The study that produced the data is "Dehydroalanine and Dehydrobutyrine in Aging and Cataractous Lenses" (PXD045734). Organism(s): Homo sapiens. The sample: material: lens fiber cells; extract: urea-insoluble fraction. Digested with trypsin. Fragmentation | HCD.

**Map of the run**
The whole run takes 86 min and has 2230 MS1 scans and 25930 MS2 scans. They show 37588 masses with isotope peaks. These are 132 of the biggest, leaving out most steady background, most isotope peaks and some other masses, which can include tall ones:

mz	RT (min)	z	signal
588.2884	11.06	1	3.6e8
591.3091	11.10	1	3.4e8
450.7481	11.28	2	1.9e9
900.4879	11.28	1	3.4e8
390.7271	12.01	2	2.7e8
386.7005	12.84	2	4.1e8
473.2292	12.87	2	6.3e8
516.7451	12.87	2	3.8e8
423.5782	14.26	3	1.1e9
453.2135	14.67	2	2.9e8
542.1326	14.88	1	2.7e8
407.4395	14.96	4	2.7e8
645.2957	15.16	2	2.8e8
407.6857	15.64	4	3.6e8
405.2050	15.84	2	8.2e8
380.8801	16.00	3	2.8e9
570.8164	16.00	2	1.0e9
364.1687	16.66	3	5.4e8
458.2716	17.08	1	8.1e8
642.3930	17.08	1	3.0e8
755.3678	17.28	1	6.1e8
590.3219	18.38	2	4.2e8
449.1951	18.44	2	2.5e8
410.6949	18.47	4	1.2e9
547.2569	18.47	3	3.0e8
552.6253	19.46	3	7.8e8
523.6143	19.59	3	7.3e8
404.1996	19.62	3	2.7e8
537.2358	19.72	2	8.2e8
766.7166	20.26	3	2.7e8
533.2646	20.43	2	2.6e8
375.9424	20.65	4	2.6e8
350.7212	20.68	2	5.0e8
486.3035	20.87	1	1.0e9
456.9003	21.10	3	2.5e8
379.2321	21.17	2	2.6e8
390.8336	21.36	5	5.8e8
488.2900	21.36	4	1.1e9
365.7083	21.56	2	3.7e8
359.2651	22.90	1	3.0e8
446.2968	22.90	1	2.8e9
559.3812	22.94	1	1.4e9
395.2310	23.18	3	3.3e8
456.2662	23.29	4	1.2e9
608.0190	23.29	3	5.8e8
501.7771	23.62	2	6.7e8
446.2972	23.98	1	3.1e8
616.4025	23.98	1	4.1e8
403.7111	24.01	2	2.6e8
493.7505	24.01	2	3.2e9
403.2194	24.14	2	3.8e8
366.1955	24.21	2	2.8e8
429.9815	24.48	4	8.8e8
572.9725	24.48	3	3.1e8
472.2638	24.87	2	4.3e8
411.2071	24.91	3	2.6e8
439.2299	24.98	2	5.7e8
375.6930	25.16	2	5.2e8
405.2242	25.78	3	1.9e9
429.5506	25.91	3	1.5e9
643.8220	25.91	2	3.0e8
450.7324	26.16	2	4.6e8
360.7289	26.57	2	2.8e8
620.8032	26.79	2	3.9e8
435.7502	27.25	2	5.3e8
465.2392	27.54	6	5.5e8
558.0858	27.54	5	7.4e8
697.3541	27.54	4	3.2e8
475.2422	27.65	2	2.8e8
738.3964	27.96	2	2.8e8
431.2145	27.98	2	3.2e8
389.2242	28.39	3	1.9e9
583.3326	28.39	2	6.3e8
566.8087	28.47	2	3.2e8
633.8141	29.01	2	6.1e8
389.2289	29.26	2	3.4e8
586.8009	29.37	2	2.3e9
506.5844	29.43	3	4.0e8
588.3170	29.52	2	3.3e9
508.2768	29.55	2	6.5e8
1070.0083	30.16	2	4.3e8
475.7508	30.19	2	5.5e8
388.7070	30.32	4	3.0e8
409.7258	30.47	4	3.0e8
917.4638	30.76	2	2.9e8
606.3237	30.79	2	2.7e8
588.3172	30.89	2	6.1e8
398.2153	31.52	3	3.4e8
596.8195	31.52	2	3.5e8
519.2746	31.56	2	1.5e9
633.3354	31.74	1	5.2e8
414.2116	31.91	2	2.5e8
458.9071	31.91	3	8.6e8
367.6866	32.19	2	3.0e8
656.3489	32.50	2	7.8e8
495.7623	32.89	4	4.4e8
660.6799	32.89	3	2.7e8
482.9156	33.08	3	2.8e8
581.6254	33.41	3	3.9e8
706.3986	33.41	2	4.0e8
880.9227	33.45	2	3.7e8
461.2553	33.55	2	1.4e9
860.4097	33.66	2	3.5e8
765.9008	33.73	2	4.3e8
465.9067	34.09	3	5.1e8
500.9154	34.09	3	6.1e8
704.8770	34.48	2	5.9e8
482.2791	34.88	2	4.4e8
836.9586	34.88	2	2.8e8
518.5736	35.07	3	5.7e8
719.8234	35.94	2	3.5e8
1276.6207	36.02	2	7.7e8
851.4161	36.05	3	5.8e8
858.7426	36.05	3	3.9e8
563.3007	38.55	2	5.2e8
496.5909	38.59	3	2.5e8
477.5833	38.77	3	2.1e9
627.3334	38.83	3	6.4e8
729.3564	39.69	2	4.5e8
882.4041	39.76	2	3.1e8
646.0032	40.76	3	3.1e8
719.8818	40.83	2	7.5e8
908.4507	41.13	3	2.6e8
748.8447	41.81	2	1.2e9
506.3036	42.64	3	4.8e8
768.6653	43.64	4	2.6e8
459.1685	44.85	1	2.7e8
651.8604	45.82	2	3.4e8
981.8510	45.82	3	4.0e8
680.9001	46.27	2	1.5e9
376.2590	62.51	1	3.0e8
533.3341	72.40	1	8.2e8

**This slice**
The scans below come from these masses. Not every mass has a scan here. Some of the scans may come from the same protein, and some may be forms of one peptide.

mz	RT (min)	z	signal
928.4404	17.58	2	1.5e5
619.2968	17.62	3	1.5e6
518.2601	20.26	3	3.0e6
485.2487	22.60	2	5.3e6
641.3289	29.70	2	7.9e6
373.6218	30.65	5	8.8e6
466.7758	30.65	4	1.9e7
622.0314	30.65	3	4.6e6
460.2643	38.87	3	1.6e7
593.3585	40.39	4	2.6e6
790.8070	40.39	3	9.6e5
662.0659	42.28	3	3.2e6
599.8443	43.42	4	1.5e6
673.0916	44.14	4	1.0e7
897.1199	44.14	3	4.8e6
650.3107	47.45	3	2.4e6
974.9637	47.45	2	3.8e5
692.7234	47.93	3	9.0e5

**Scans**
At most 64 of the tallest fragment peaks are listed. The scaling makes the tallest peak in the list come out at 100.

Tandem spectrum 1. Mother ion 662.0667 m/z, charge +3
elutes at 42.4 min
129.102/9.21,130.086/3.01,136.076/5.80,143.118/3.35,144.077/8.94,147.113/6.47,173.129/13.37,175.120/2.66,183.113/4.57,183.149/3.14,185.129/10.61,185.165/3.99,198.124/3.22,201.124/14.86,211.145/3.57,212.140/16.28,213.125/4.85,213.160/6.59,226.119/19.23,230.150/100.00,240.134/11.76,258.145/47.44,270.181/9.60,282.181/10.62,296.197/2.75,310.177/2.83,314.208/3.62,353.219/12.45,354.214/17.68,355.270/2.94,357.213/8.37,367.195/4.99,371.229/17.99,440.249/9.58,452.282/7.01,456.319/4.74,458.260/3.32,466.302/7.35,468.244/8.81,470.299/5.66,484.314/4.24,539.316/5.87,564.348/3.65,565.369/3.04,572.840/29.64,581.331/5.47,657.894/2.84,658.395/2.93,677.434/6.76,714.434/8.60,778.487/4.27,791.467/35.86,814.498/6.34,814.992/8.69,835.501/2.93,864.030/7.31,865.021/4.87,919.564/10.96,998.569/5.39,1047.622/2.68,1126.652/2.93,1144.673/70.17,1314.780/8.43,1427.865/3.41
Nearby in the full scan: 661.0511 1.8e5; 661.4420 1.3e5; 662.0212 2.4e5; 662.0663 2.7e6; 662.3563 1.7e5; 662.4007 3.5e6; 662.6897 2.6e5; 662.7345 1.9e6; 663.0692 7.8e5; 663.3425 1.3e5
Best match: (+57.02)-SLVTVLGIPQKPIITGYK
How sure: 70%
Also possible: another sequence or form (confidence 30%)
Protein: Cell adhesion molecule 3 (CADM3, Q8N126), if the peptide is right
Ion assignments:
m/z 129.10: y1-18
m/z 130.09: y1-17
m/z 136.08: imm. Y
m/z 147.11: y1
m/z 173.13: int(VT-28)
m/z 183.11: int(VT-18)
m/z 183.15: int(IP-28)
m/z 185.17: int(LV-28)
m/z 198.12: int(PQ-28)
m/z 201.12: int(VT)
m/z 211.15: int(IP)
m/z 213.16: int(LV)
m/z 226.12: int(PQ)
m/z 230.15: a2
m/z 240.13: b2-18
m/z 258.15: b2
m/z 270.18: int(VLG)
m/z 296.20: int(LVT-18)
m/z 310.18: y2
m/z 314.21: int(LVT)
m/z 354.21: int(PQK)
m/z 357.21: b3
m/z 367.20: y3
m/z 371.23: int(TVLG)
m/z 440.25: b4-18
m/z 458.26: b4
m/z 468.24: y4
m/z 539.32: b5-18
m/z 564.35: int(PQKPI)
m/z 572.84: y10^2
m/z 581.33: y5
m/z 657.89: y12^2
m/z 658.40: y12^2 isotope
m/z 677.43: int(PQKPII)
m/z 714.43: y13^2
m/z 791.47: y7
m/z 814.50: y15^2
m/z 814.99: y15^2 isotope
m/z 864.03: y16^2
m/z 919.56: y8
m/z 1047.62: y9
m/z 1126.65: y10-18
m/z 1144.67: y10
m/z 1314.78: y12
m/z 1427.87: y13

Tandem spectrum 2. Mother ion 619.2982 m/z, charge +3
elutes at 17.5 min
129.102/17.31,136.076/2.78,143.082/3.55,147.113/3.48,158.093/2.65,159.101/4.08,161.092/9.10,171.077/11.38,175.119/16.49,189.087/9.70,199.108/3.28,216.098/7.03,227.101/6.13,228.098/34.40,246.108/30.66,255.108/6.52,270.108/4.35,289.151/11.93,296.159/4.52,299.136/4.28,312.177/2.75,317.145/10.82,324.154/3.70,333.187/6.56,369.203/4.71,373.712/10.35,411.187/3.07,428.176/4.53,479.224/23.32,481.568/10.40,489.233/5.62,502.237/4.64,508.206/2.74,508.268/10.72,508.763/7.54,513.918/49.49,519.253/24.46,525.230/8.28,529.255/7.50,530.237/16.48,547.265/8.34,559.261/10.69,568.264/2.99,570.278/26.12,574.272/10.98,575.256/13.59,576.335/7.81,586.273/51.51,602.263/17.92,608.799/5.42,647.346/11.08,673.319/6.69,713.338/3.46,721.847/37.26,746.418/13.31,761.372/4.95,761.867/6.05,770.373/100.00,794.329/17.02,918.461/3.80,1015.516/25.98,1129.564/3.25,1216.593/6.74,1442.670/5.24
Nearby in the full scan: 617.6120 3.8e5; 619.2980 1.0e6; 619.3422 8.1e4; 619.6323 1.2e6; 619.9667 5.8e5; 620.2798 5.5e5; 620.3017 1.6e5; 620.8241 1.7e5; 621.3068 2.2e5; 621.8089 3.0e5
Best match: TSGAPPESNPGDVKGEGTR
How sure: 99%
Protein: Neurofascin (NFASC, O94856)
Ion assignments:
m/z 158.09: y1-17
m/z 161.09: a2
m/z 171.08: b2-18
m/z 175.12: y1
m/z 189.09: b2
m/z 199.11: int(PE-28)
m/z 216.10: int(SGA)
m/z 227.10: int(PE)
m/z 228.10: b3-18
m/z 246.11: b3
m/z 270.11: int(PGD)
m/z 289.15: a4
m/z 299.14: b4-18
m/z 317.15: b4
m/z 324.15: int(PPE)
m/z 333.19: y3
m/z 373.71: y7^2
m/z 411.19: int(PPES)
m/z 428.18: int(PESN)
m/z 519.25: y5
m/z 525.23: int(PPESN)
m/z 608.80: y12^2
m/z 647.35: y6
m/z 673.32: y13^2
m/z 713.34: y14-17^2
m/z 721.85: y14^2
m/z 746.42: y7
m/z 761.37: y15-18^2
m/z 761.87: y15-17^2
m/z 770.37: y15^2
m/z 918.46: y9
m/z 1015.52: y10
m/z 1129.56: y11
m/z 1216.59: y12

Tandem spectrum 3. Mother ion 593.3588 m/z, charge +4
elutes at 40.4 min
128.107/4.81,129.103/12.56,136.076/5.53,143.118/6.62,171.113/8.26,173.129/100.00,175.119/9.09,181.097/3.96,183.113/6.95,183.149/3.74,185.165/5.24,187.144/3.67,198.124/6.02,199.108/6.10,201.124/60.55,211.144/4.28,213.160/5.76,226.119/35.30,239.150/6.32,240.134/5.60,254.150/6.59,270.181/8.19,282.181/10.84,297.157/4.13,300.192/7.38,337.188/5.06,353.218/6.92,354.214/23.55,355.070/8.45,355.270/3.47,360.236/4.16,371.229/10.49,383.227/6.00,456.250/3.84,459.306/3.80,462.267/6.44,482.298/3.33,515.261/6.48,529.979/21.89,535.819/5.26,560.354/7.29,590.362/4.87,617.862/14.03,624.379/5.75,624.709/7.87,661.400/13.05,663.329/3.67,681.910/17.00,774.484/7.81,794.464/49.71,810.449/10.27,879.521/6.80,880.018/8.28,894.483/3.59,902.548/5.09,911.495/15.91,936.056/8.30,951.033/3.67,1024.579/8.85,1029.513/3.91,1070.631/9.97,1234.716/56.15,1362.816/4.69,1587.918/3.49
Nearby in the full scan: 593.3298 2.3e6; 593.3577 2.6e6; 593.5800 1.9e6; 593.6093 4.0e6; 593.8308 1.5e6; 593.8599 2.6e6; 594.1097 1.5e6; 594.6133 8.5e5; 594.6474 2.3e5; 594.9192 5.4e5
Best match: SLVTVLGIPQKPIITGYKSSLR
How sure: 99%
Protein: Cell adhesion molecule 3 (CADM3, Q8N126)
Ion assignments:
m/z 136.08: imm. Y
m/z 143.12: int(LG-28)
m/z 171.11: int(LG)
m/z 173.13: a2
m/z 175.12: y1
m/z 183.11: b2-18
m/z 183.15: int(IP-28)
m/z 185.17: int(LV-28)
m/z 198.12: int(PQ-28)
m/z 201.12: b2
m/z 211.14: int(IP)
m/z 213.16: int(LV)
m/z 226.12: int(PQ)
m/z 270.18: int(VLG)
m/z 282.18: b3-18
m/z 300.19: b3
m/z 354.21: int(PQK)
m/z 371.23: int(TVLG)
m/z 383.23: b4-18
m/z 456.25: y8^2
m/z 462.27: y4
m/z 482.30: b5-18
m/z 529.98: y14^3
m/z 590.36: y5
m/z 617.86: y11^2
m/z 624.38: y17^3
m/z 624.71: y17^3 isotope
m/z 681.91: y12^2
m/z 794.46: y14^2
m/z 810.45: y7
m/z 879.52: y16^2
m/z 880.02: y16^2 isotope
m/z 911.50: y8
m/z 936.06: y17^2
m/z 1024.58: y9
m/z 1234.72: y11
m/z 1362.82: y12
m/z 1587.92: y14

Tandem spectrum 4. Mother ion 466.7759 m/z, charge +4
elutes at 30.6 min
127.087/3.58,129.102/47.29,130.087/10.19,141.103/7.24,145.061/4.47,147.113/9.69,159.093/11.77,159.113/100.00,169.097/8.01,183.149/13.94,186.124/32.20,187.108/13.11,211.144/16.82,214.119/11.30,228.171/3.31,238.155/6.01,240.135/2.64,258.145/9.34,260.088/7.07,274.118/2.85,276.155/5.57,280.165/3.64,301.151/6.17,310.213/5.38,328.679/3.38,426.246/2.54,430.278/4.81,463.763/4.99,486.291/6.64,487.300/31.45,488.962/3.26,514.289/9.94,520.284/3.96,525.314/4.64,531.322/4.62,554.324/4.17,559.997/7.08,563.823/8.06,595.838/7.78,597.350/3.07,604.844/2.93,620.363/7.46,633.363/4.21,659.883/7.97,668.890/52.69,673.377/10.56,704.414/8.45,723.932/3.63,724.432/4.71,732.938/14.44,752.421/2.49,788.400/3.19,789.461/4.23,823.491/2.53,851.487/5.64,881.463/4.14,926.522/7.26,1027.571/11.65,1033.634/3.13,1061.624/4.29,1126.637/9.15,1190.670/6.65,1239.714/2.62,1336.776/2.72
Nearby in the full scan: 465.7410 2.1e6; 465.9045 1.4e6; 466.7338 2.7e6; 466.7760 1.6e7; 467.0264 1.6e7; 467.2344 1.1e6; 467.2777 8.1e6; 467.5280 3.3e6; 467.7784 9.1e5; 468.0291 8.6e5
Best match: SVNVKPLVTHRFPLEK
How sure: 99%
Protein: Sorbitol dehydrogenase (SORD, Q00796)
Ion assignments:
m/z 129.10: y1-18
m/z 130.09: y1-17
m/z 147.11: y1
m/z 159.11: a2
m/z 169.10: b2-18
m/z 183.15: int(PL-28)
m/z 186.12: int(VN-28)
m/z 187.11: b2
m/z 211.14: int(PL)
m/z 214.12: int(VN)
m/z 228.17: int(VK)
m/z 258.15: y2-18
m/z 276.16: y2
m/z 301.15: b3
m/z 310.21: int(PLV)
m/z 463.76: y7^2
m/z 486.29: y4
m/z 488.96: y12^3
m/z 514.29: y8^2
m/z 560.00: y14^3
m/z 563.82: y9^2
m/z 620.36: y10^2
m/z 633.36: y5
m/z 659.88: y11-18^2
m/z 668.89: y11^2
m/z 723.93: y12-18^2
m/z 724.43: y12-17^2
m/z 732.94: y12^2
m/z 789.46: y6
m/z 926.52: y7
m/z 1027.57: y8
m/z 1126.64: y9
m/z 1239.71: y10
m/z 1336.78: y11

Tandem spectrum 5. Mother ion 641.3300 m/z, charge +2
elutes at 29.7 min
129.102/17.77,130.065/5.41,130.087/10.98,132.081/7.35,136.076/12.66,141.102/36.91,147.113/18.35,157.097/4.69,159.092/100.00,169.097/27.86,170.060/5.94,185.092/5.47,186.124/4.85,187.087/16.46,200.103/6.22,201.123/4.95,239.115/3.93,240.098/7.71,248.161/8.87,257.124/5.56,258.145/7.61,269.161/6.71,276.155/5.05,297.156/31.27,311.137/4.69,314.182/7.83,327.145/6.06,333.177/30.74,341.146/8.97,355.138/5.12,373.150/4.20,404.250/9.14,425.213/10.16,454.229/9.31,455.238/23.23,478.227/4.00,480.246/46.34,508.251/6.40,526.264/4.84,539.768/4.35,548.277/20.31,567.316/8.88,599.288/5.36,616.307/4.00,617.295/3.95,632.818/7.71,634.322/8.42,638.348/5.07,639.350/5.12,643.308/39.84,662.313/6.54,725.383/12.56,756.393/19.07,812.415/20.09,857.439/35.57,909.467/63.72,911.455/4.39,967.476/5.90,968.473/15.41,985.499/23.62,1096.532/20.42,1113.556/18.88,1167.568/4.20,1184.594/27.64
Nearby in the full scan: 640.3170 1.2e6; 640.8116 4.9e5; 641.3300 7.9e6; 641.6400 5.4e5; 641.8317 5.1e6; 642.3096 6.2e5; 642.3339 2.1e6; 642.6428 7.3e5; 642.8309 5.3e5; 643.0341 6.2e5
Best match: PAQQTLYFGEK
How sure: 99%
Protein: Cell adhesion molecule 3 (CADM3, Q8N126)
Ion assignments:
m/z 129.10: y1-18
m/z 130.09: y1-17
m/z 136.08: imm. Y
m/z 141.10: a2
m/z 147.11: y1
m/z 169.10: b2
m/z 200.10: int(AQ)
m/z 257.12: int(QQ)
m/z 258.15: y2-18
m/z 269.16: a3
m/z 276.16: y2
m/z 297.16: b3
m/z 311.14: int(YF)
m/z 333.18: y3
m/z 425.21: b4
m/z 480.25: y4
m/z 508.25: b5-18
m/z 526.26: b5
m/z 548.28: y9-18^2
m/z 632.82: parent-17^2
m/z 639.35: b6
m/z 643.31: y5
m/z 756.39: y6
m/z 857.44: y7
m/z 968.47: y8-17
m/z 985.50: y8
m/z 1096.53: y9-17
m/z 1113.56: y9
m/z 1167.57: y10-17
m/z 1184.59: y10

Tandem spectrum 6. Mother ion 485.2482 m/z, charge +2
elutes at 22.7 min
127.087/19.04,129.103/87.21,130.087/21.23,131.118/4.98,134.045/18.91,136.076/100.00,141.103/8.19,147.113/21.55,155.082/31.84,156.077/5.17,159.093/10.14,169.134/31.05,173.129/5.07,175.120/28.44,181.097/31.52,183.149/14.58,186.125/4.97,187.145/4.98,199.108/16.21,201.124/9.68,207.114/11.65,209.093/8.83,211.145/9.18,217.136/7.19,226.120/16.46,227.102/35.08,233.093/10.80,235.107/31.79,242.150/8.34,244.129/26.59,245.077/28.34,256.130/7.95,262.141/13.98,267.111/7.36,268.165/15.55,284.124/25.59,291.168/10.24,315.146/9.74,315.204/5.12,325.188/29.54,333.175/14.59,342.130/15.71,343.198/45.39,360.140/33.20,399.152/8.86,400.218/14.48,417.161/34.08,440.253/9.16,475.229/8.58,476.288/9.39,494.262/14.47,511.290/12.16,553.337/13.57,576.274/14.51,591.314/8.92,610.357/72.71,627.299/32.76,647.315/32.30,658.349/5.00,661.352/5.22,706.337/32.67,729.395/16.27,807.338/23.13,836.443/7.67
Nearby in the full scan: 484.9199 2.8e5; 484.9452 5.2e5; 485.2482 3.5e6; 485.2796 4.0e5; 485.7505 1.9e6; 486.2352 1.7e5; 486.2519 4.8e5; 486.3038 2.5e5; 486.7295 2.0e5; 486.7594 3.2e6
Best match: KDVPLGPED
How sure: 99%
Protein: Neurofascin (NFASC, O94856)
Ion assignments:
m/z 134.05: y1
m/z 226.12: b2-18
m/z 227.10: b2-17
m/z 244.13: b2
m/z 245.08: y2-18
m/z 268.17: b5-18^2
m/z 284.12: int(GPE)
m/z 315.20: a3
m/z 325.19: b3-18
m/z 342.13: y3-18
m/z 343.20: b3
m/z 360.14: y3
m/z 399.15: y4-18
m/z 417.16: y4
m/z 440.25: b4
m/z 494.26: int(PLGPE)
m/z 553.34: b5
m/z 610.36: b6
m/z 627.30: y6

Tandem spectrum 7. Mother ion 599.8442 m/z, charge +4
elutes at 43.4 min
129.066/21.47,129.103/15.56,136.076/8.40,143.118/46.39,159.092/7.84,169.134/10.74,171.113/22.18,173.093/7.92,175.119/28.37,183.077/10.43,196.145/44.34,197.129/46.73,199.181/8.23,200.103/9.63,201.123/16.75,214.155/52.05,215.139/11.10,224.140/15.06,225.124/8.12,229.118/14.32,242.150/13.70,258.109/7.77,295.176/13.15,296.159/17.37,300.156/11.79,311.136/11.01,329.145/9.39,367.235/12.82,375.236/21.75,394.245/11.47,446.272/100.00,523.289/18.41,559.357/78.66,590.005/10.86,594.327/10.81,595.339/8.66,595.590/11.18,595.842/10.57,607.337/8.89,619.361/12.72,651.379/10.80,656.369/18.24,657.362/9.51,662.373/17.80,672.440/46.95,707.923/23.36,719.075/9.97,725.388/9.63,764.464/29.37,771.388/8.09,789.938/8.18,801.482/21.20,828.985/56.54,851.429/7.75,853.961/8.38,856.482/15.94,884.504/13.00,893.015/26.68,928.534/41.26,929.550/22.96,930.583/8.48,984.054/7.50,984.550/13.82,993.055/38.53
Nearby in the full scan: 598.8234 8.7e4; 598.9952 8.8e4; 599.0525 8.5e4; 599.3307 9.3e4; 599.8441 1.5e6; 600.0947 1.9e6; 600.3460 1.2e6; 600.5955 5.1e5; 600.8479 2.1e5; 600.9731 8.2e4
Best match: QIAVEAQEILRTDKELIATVR
How sure: 99%
Protein: Flotillin-2 (FLOT2, Q14254)
Ion assignments:
m/z 143.12: int(AV-28)
m/z 171.11: int(AV)
m/z 173.09: int(AT)
m/z 175.12: y1
m/z 200.10: int(AQ)
m/z 201.12: int(TV)
m/z 214.16: a2
m/z 224.14: b2-18
m/z 225.12: b2-17
m/z 229.12: int(VE)
m/z 242.15: b2
m/z 258.11: int(QE)
m/z 295.18: b3-18
m/z 296.16: b3-17
m/z 300.16: int(AVE)
m/z 311.14: int(EAQ-18)
m/z 329.15: int(EAQ)
m/z 375.24: y3
m/z 394.25: b4-18
m/z 446.27: y4
m/z 523.29: b5-18
m/z 559.36: y5
m/z 594.33: b6-18
m/z 595.34: parent-18^4
m/z 595.59: parent-17^4
m/z 595.84: parent-17^4 isotope
m/z 619.36: y16^3
m/z 651.38: y11^2
m/z 662.37: y17^3
m/z 672.44: y6
m/z 707.92: y12^2
m/z 719.08: y19^3
m/z 725.39: b13-18^2
m/z 764.46: y13^2
m/z 801.48: y7
m/z 828.99: y14^2
m/z 851.43: b8-18
m/z 853.96: b15-18^2
m/z 884.50: y15-17^2
m/z 893.02: y15^2
m/z 928.53: y16^2
m/z 984.05: y17-18^2
m/z 984.55: y17-17^2
m/z 993.06: y17^2

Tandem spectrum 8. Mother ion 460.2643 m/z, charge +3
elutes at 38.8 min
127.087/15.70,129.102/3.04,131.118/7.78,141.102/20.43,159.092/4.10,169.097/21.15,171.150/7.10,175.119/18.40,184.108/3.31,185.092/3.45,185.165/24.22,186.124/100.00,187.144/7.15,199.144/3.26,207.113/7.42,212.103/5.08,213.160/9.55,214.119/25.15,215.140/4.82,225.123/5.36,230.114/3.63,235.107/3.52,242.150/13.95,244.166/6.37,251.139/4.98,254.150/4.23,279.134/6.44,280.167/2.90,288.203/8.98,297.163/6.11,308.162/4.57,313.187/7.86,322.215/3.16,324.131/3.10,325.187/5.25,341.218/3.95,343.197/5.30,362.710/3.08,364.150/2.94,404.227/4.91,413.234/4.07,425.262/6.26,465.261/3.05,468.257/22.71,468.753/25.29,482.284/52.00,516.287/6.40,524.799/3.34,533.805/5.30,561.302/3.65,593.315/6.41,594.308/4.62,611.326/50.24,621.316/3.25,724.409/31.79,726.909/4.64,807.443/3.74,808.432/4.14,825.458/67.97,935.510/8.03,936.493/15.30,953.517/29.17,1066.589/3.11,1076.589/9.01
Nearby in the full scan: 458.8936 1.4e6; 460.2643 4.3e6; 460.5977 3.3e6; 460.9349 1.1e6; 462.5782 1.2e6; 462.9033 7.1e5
Best match: NVVLQTLEGHLR
How sure: 99%
Protein: Flotillin-2 (FLOT2, Q14254)
Ion assignments:
m/z 171.15: int(VV-28)
m/z 175.12: y1
m/z 185.17: int(VL-28)
m/z 186.12: a2
m/z 187.14: int(TL-28)
m/z 199.14: int(VV)
m/z 212.10: int(QT-18)
m/z 213.16: int(VL)
m/z 214.12: b2
m/z 215.14: int(TL)
m/z 230.11: int(QT)
m/z 242.15: int(LQ)
m/z 288.20: y2
m/z 297.16: y5-18^2
m/z 313.19: b3
m/z 324.13: int(EGH)
m/z 325.19: int(LQT-18)
m/z 341.22: int(VLQ)
m/z 343.20: int(LQT)
m/z 362.71: y6^2
m/z 404.23: y7-18^2
m/z 413.23: y7^2
m/z 425.26: y3
m/z 465.26: y4-17
m/z 468.26: y8-18^2
m/z 468.75: y8-17^2
m/z 482.28: y4
m/z 524.80: y9-18^2
m/z 533.81: y9^2
m/z 593.32: y5-18
m/z 611.33: y5
m/z 724.41: y6
m/z 807.44: y7-18
m/z 808.43: y7-17
m/z 825.46: y7
m/z 935.51: y8-18
m/z 936.49: y8-17
m/z 953.52: y8

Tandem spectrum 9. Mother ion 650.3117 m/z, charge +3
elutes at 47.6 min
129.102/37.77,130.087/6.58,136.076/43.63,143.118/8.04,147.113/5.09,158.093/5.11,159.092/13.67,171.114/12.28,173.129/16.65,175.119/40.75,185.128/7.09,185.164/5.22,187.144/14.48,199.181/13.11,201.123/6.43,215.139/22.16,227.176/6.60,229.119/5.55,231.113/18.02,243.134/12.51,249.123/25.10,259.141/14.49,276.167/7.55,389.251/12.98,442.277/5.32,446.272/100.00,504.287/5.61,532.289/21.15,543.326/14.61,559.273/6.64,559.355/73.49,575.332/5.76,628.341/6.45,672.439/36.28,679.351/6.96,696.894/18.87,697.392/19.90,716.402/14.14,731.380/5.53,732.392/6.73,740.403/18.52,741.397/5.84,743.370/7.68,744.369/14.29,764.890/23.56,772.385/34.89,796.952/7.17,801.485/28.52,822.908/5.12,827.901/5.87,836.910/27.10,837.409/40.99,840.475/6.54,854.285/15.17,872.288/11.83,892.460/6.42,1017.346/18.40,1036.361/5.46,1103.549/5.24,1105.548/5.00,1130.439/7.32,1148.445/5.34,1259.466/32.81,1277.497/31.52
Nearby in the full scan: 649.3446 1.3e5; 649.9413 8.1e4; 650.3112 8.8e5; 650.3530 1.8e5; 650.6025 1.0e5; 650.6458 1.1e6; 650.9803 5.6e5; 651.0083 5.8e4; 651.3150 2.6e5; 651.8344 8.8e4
Best match: EFEGEEEYLEILGITR and a sodium ion in place of a proton (+21.982 Da), position not fixed by the fragments
How sure: 90%
Protein: Limbic system-associated membrane protein (LSAMP, Q13449)
Ion assignments:
m/z 136.08: imm. Y
m/z 143.12: int(LG-28)
m/z 158.09: y1-17
m/z 171.11: int(LG)
m/z 175.12: y1
m/z 187.14: int(IT-28)
m/z 199.18: int(IL-28)
m/z 215.14: int(IT)
m/z 227.18: int(IL)
m/z 243.13: int(LE)
m/z 249.12: a2
m/z 259.14: y2-17
m/z 276.17: y2
m/z 389.25: y3
m/z 446.27: y4
m/z 559.36: y5
m/z 672.44: y6
m/z 679.35: y11^2
m/z 772.39: y13^2
m/z 801.49: y7
m/z 827.90: y14-18^2
m/z 836.91: y14^2
m/z 837.41: y14^2 isotope
m/z 854.29: b7-18
m/z 872.29: b7
m/z 1017.35: b8-18
m/z 1130.44: b9-18
m/z 1148.45: b9
m/z 1259.47: b10-18
m/z 1277.50: b10

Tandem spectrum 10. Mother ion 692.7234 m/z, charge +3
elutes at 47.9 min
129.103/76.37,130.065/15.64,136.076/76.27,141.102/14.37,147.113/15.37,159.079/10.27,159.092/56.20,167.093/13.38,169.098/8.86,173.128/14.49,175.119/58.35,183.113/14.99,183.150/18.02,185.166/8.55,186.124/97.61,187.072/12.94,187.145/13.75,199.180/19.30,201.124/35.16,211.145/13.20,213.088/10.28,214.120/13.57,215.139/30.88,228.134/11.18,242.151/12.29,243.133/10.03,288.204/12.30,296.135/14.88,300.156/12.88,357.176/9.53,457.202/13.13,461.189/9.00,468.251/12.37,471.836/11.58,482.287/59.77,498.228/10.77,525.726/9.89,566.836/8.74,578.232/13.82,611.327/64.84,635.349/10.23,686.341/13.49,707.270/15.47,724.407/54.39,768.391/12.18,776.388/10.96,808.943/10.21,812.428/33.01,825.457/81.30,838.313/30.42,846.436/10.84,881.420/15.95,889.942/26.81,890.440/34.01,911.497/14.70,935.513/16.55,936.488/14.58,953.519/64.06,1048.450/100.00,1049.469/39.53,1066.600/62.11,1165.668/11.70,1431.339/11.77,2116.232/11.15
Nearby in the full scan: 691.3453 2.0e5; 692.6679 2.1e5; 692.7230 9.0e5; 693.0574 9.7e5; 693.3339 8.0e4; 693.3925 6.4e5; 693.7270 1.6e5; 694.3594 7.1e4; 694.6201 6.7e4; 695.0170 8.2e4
Relative to scan 8, this peptide measures about 697.38 Da heavier. Recurring here: scan 8's b2, y1, y2, y4, y5, y6, y7 and y8.
Best match: NVQDIKNVVLQTLEGHLR
How sure: 99%
Protein: Flotillin-2 (FLOT2, Q14254)
Ion assignments:
m/z 159.08: int(EG-28)
m/z 175.12: y1
m/z 186.12: a2
m/z 187.07: int(EG)
m/z 187.15: int(TL-28)
m/z 214.12: b2
m/z 215.14: int(TL)
m/z 228.13: int(VQ)
m/z 242.15: int(LQ)
m/z 243.13: int(LE)
m/z 288.20: y2
m/z 300.16: int(LEG)
m/z 357.18: int(QDI)
m/z 457.20: b4
m/z 468.25: y8-18^2
m/z 482.29: y4
m/z 611.33: y5
m/z 724.41: y6
m/z 812.43: b7
m/z 825.46: y7
m/z 911.50: b8
m/z 935.51: y8-18
m/z 936.49: y8-17
m/z 953.52: y8
m/z 1066.60: y9
m/z 1165.67: y10

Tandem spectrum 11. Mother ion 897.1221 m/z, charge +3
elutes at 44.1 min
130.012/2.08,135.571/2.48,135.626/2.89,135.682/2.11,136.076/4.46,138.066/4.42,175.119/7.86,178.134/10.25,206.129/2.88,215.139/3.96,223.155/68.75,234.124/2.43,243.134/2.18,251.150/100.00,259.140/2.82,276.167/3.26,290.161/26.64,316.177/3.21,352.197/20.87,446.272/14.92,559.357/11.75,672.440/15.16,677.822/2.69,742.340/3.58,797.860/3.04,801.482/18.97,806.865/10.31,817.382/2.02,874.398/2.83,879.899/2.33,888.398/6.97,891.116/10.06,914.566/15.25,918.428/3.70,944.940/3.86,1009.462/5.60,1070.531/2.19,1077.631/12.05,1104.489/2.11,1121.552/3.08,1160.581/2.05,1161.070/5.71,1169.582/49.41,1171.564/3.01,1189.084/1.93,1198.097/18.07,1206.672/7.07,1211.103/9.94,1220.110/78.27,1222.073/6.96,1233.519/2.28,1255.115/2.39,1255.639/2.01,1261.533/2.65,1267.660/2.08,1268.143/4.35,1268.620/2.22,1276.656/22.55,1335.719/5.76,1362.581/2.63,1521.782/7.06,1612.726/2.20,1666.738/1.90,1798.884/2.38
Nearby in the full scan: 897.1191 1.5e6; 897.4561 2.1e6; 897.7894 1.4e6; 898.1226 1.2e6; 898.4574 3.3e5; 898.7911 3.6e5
Relative to scan 9, the neutral mass is about 740.43 Da heavier. Shared peaks include scan 9's y1, y2, y4, y5, y6 and y7. Shifted by that mass: that scan's b7 to 1612.73 (b14 here).
Best match: HLTPTGREFEGEEEYLEILGITR
How sure: 99%
Protein: Limbic system-associated membrane protein (LSAMP, Q13449)
Ion assignments:
m/z 136.08: imm. Y
m/z 175.12: y1
m/z 215.14: int(LT)
m/z 223.16: a2
m/z 243.13: int(LE)
m/z 251.15: b2
m/z 259.14: y2-17
m/z 276.17: y2
m/z 352.20: b3
m/z 446.27: y4
m/z 559.36: y5
m/z 672.44: y6
m/z 677.82: b12^2
m/z 742.34: b13^2
m/z 797.86: b14-18^2
m/z 801.48: y7
m/z 806.87: b14^2
m/z 888.40: b15^2
m/z 891.12: parent-18^3
m/z 914.57: y8
m/z 944.94: b16^2
m/z 1009.46: b17^2
m/z 1070.53: y18^2
m/z 1077.63: y9
m/z 1160.58: y20-18^2
m/z 1161.07: y20-17^2
m/z 1169.58: y20^2
m/z 1206.67: y10
m/z 1211.10: y21-18^2
m/z 1220.11: y21^2
m/z 1268.14: y22-17^2
m/z 1276.66: y22^2
m/z 1335.72: y11
m/z 1521.78: y13
m/z 1612.73: b14

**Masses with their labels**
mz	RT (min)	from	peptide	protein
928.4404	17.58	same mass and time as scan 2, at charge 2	TSGAPPESNPGDVKGEGTR	NFASC
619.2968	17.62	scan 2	TSGAPPESNPGDVKGEGTR	NFASC
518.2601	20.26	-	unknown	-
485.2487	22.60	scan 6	KDVPLGPED	NFASC
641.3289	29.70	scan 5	PAQQTLYFGEK	CADM3
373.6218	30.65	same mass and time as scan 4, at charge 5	SVNVKPLVTHRFPLEK	SORD
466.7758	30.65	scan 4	SVNVKPLVTHRFPLEK	SORD
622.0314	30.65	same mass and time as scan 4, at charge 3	SVNVKPLVTHRFPLEK	SORD
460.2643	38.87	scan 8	NVVLQTLEGHLR	FLOT2
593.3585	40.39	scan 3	SLVTVLGIPQKPIITGYKSSLR	CADM3
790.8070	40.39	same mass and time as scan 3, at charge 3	SLVTVLGIPQKPIITGYKSSLR	CADM3
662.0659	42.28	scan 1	(+57.02)-SLVTVLGIPQKPIITGYK (uncertain)	CADM3, if the peptide is right
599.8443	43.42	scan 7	QIAVEAQEILRTDKELIATVR	FLOT2
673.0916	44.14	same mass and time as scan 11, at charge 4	HLTPTGREFEGEEEYLEILGITR	LSAMP
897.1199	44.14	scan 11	HLTPTGREFEGEEEYLEILGITR	LSAMP
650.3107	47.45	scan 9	EFEGEEEYLEILGITR with a sodium ion in place of a proton (+21.982 Da); the site is not settled	LSAMP
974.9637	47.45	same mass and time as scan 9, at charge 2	EFEGEEEYLEILGITR + a sodium ion in place of a proton (+21.982 Da) (site open)	LSAMP
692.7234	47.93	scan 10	NVQDIKNVVLQTLEGHLR	FLOT2

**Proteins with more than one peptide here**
- Scans 2 and 6: 2 peptides of Neurofascin (NFASC, O94856). These scans cover residues 722-740 and 1252-1260 of its 1347 residues.
- Scans 3 and 5: 2 peptides of Cell adhesion molecule 3 (CADM3, Q8N126). These scans cover residues 65-75 and 122-143 of its 398 residues. Scan 1 may belong here too.
- Scans 7, 8 and 10: 3 peptides of Flotillin-2 (FLOT2, Q14254). These scans cover residues 95-112 and 267-287 of its 428 residues.
- Scans 9 and 11: 2 peptides of Limbic system-associated membrane protein (LSAMP, Q13449). These scans cover residues 167-189 of its 338 residues.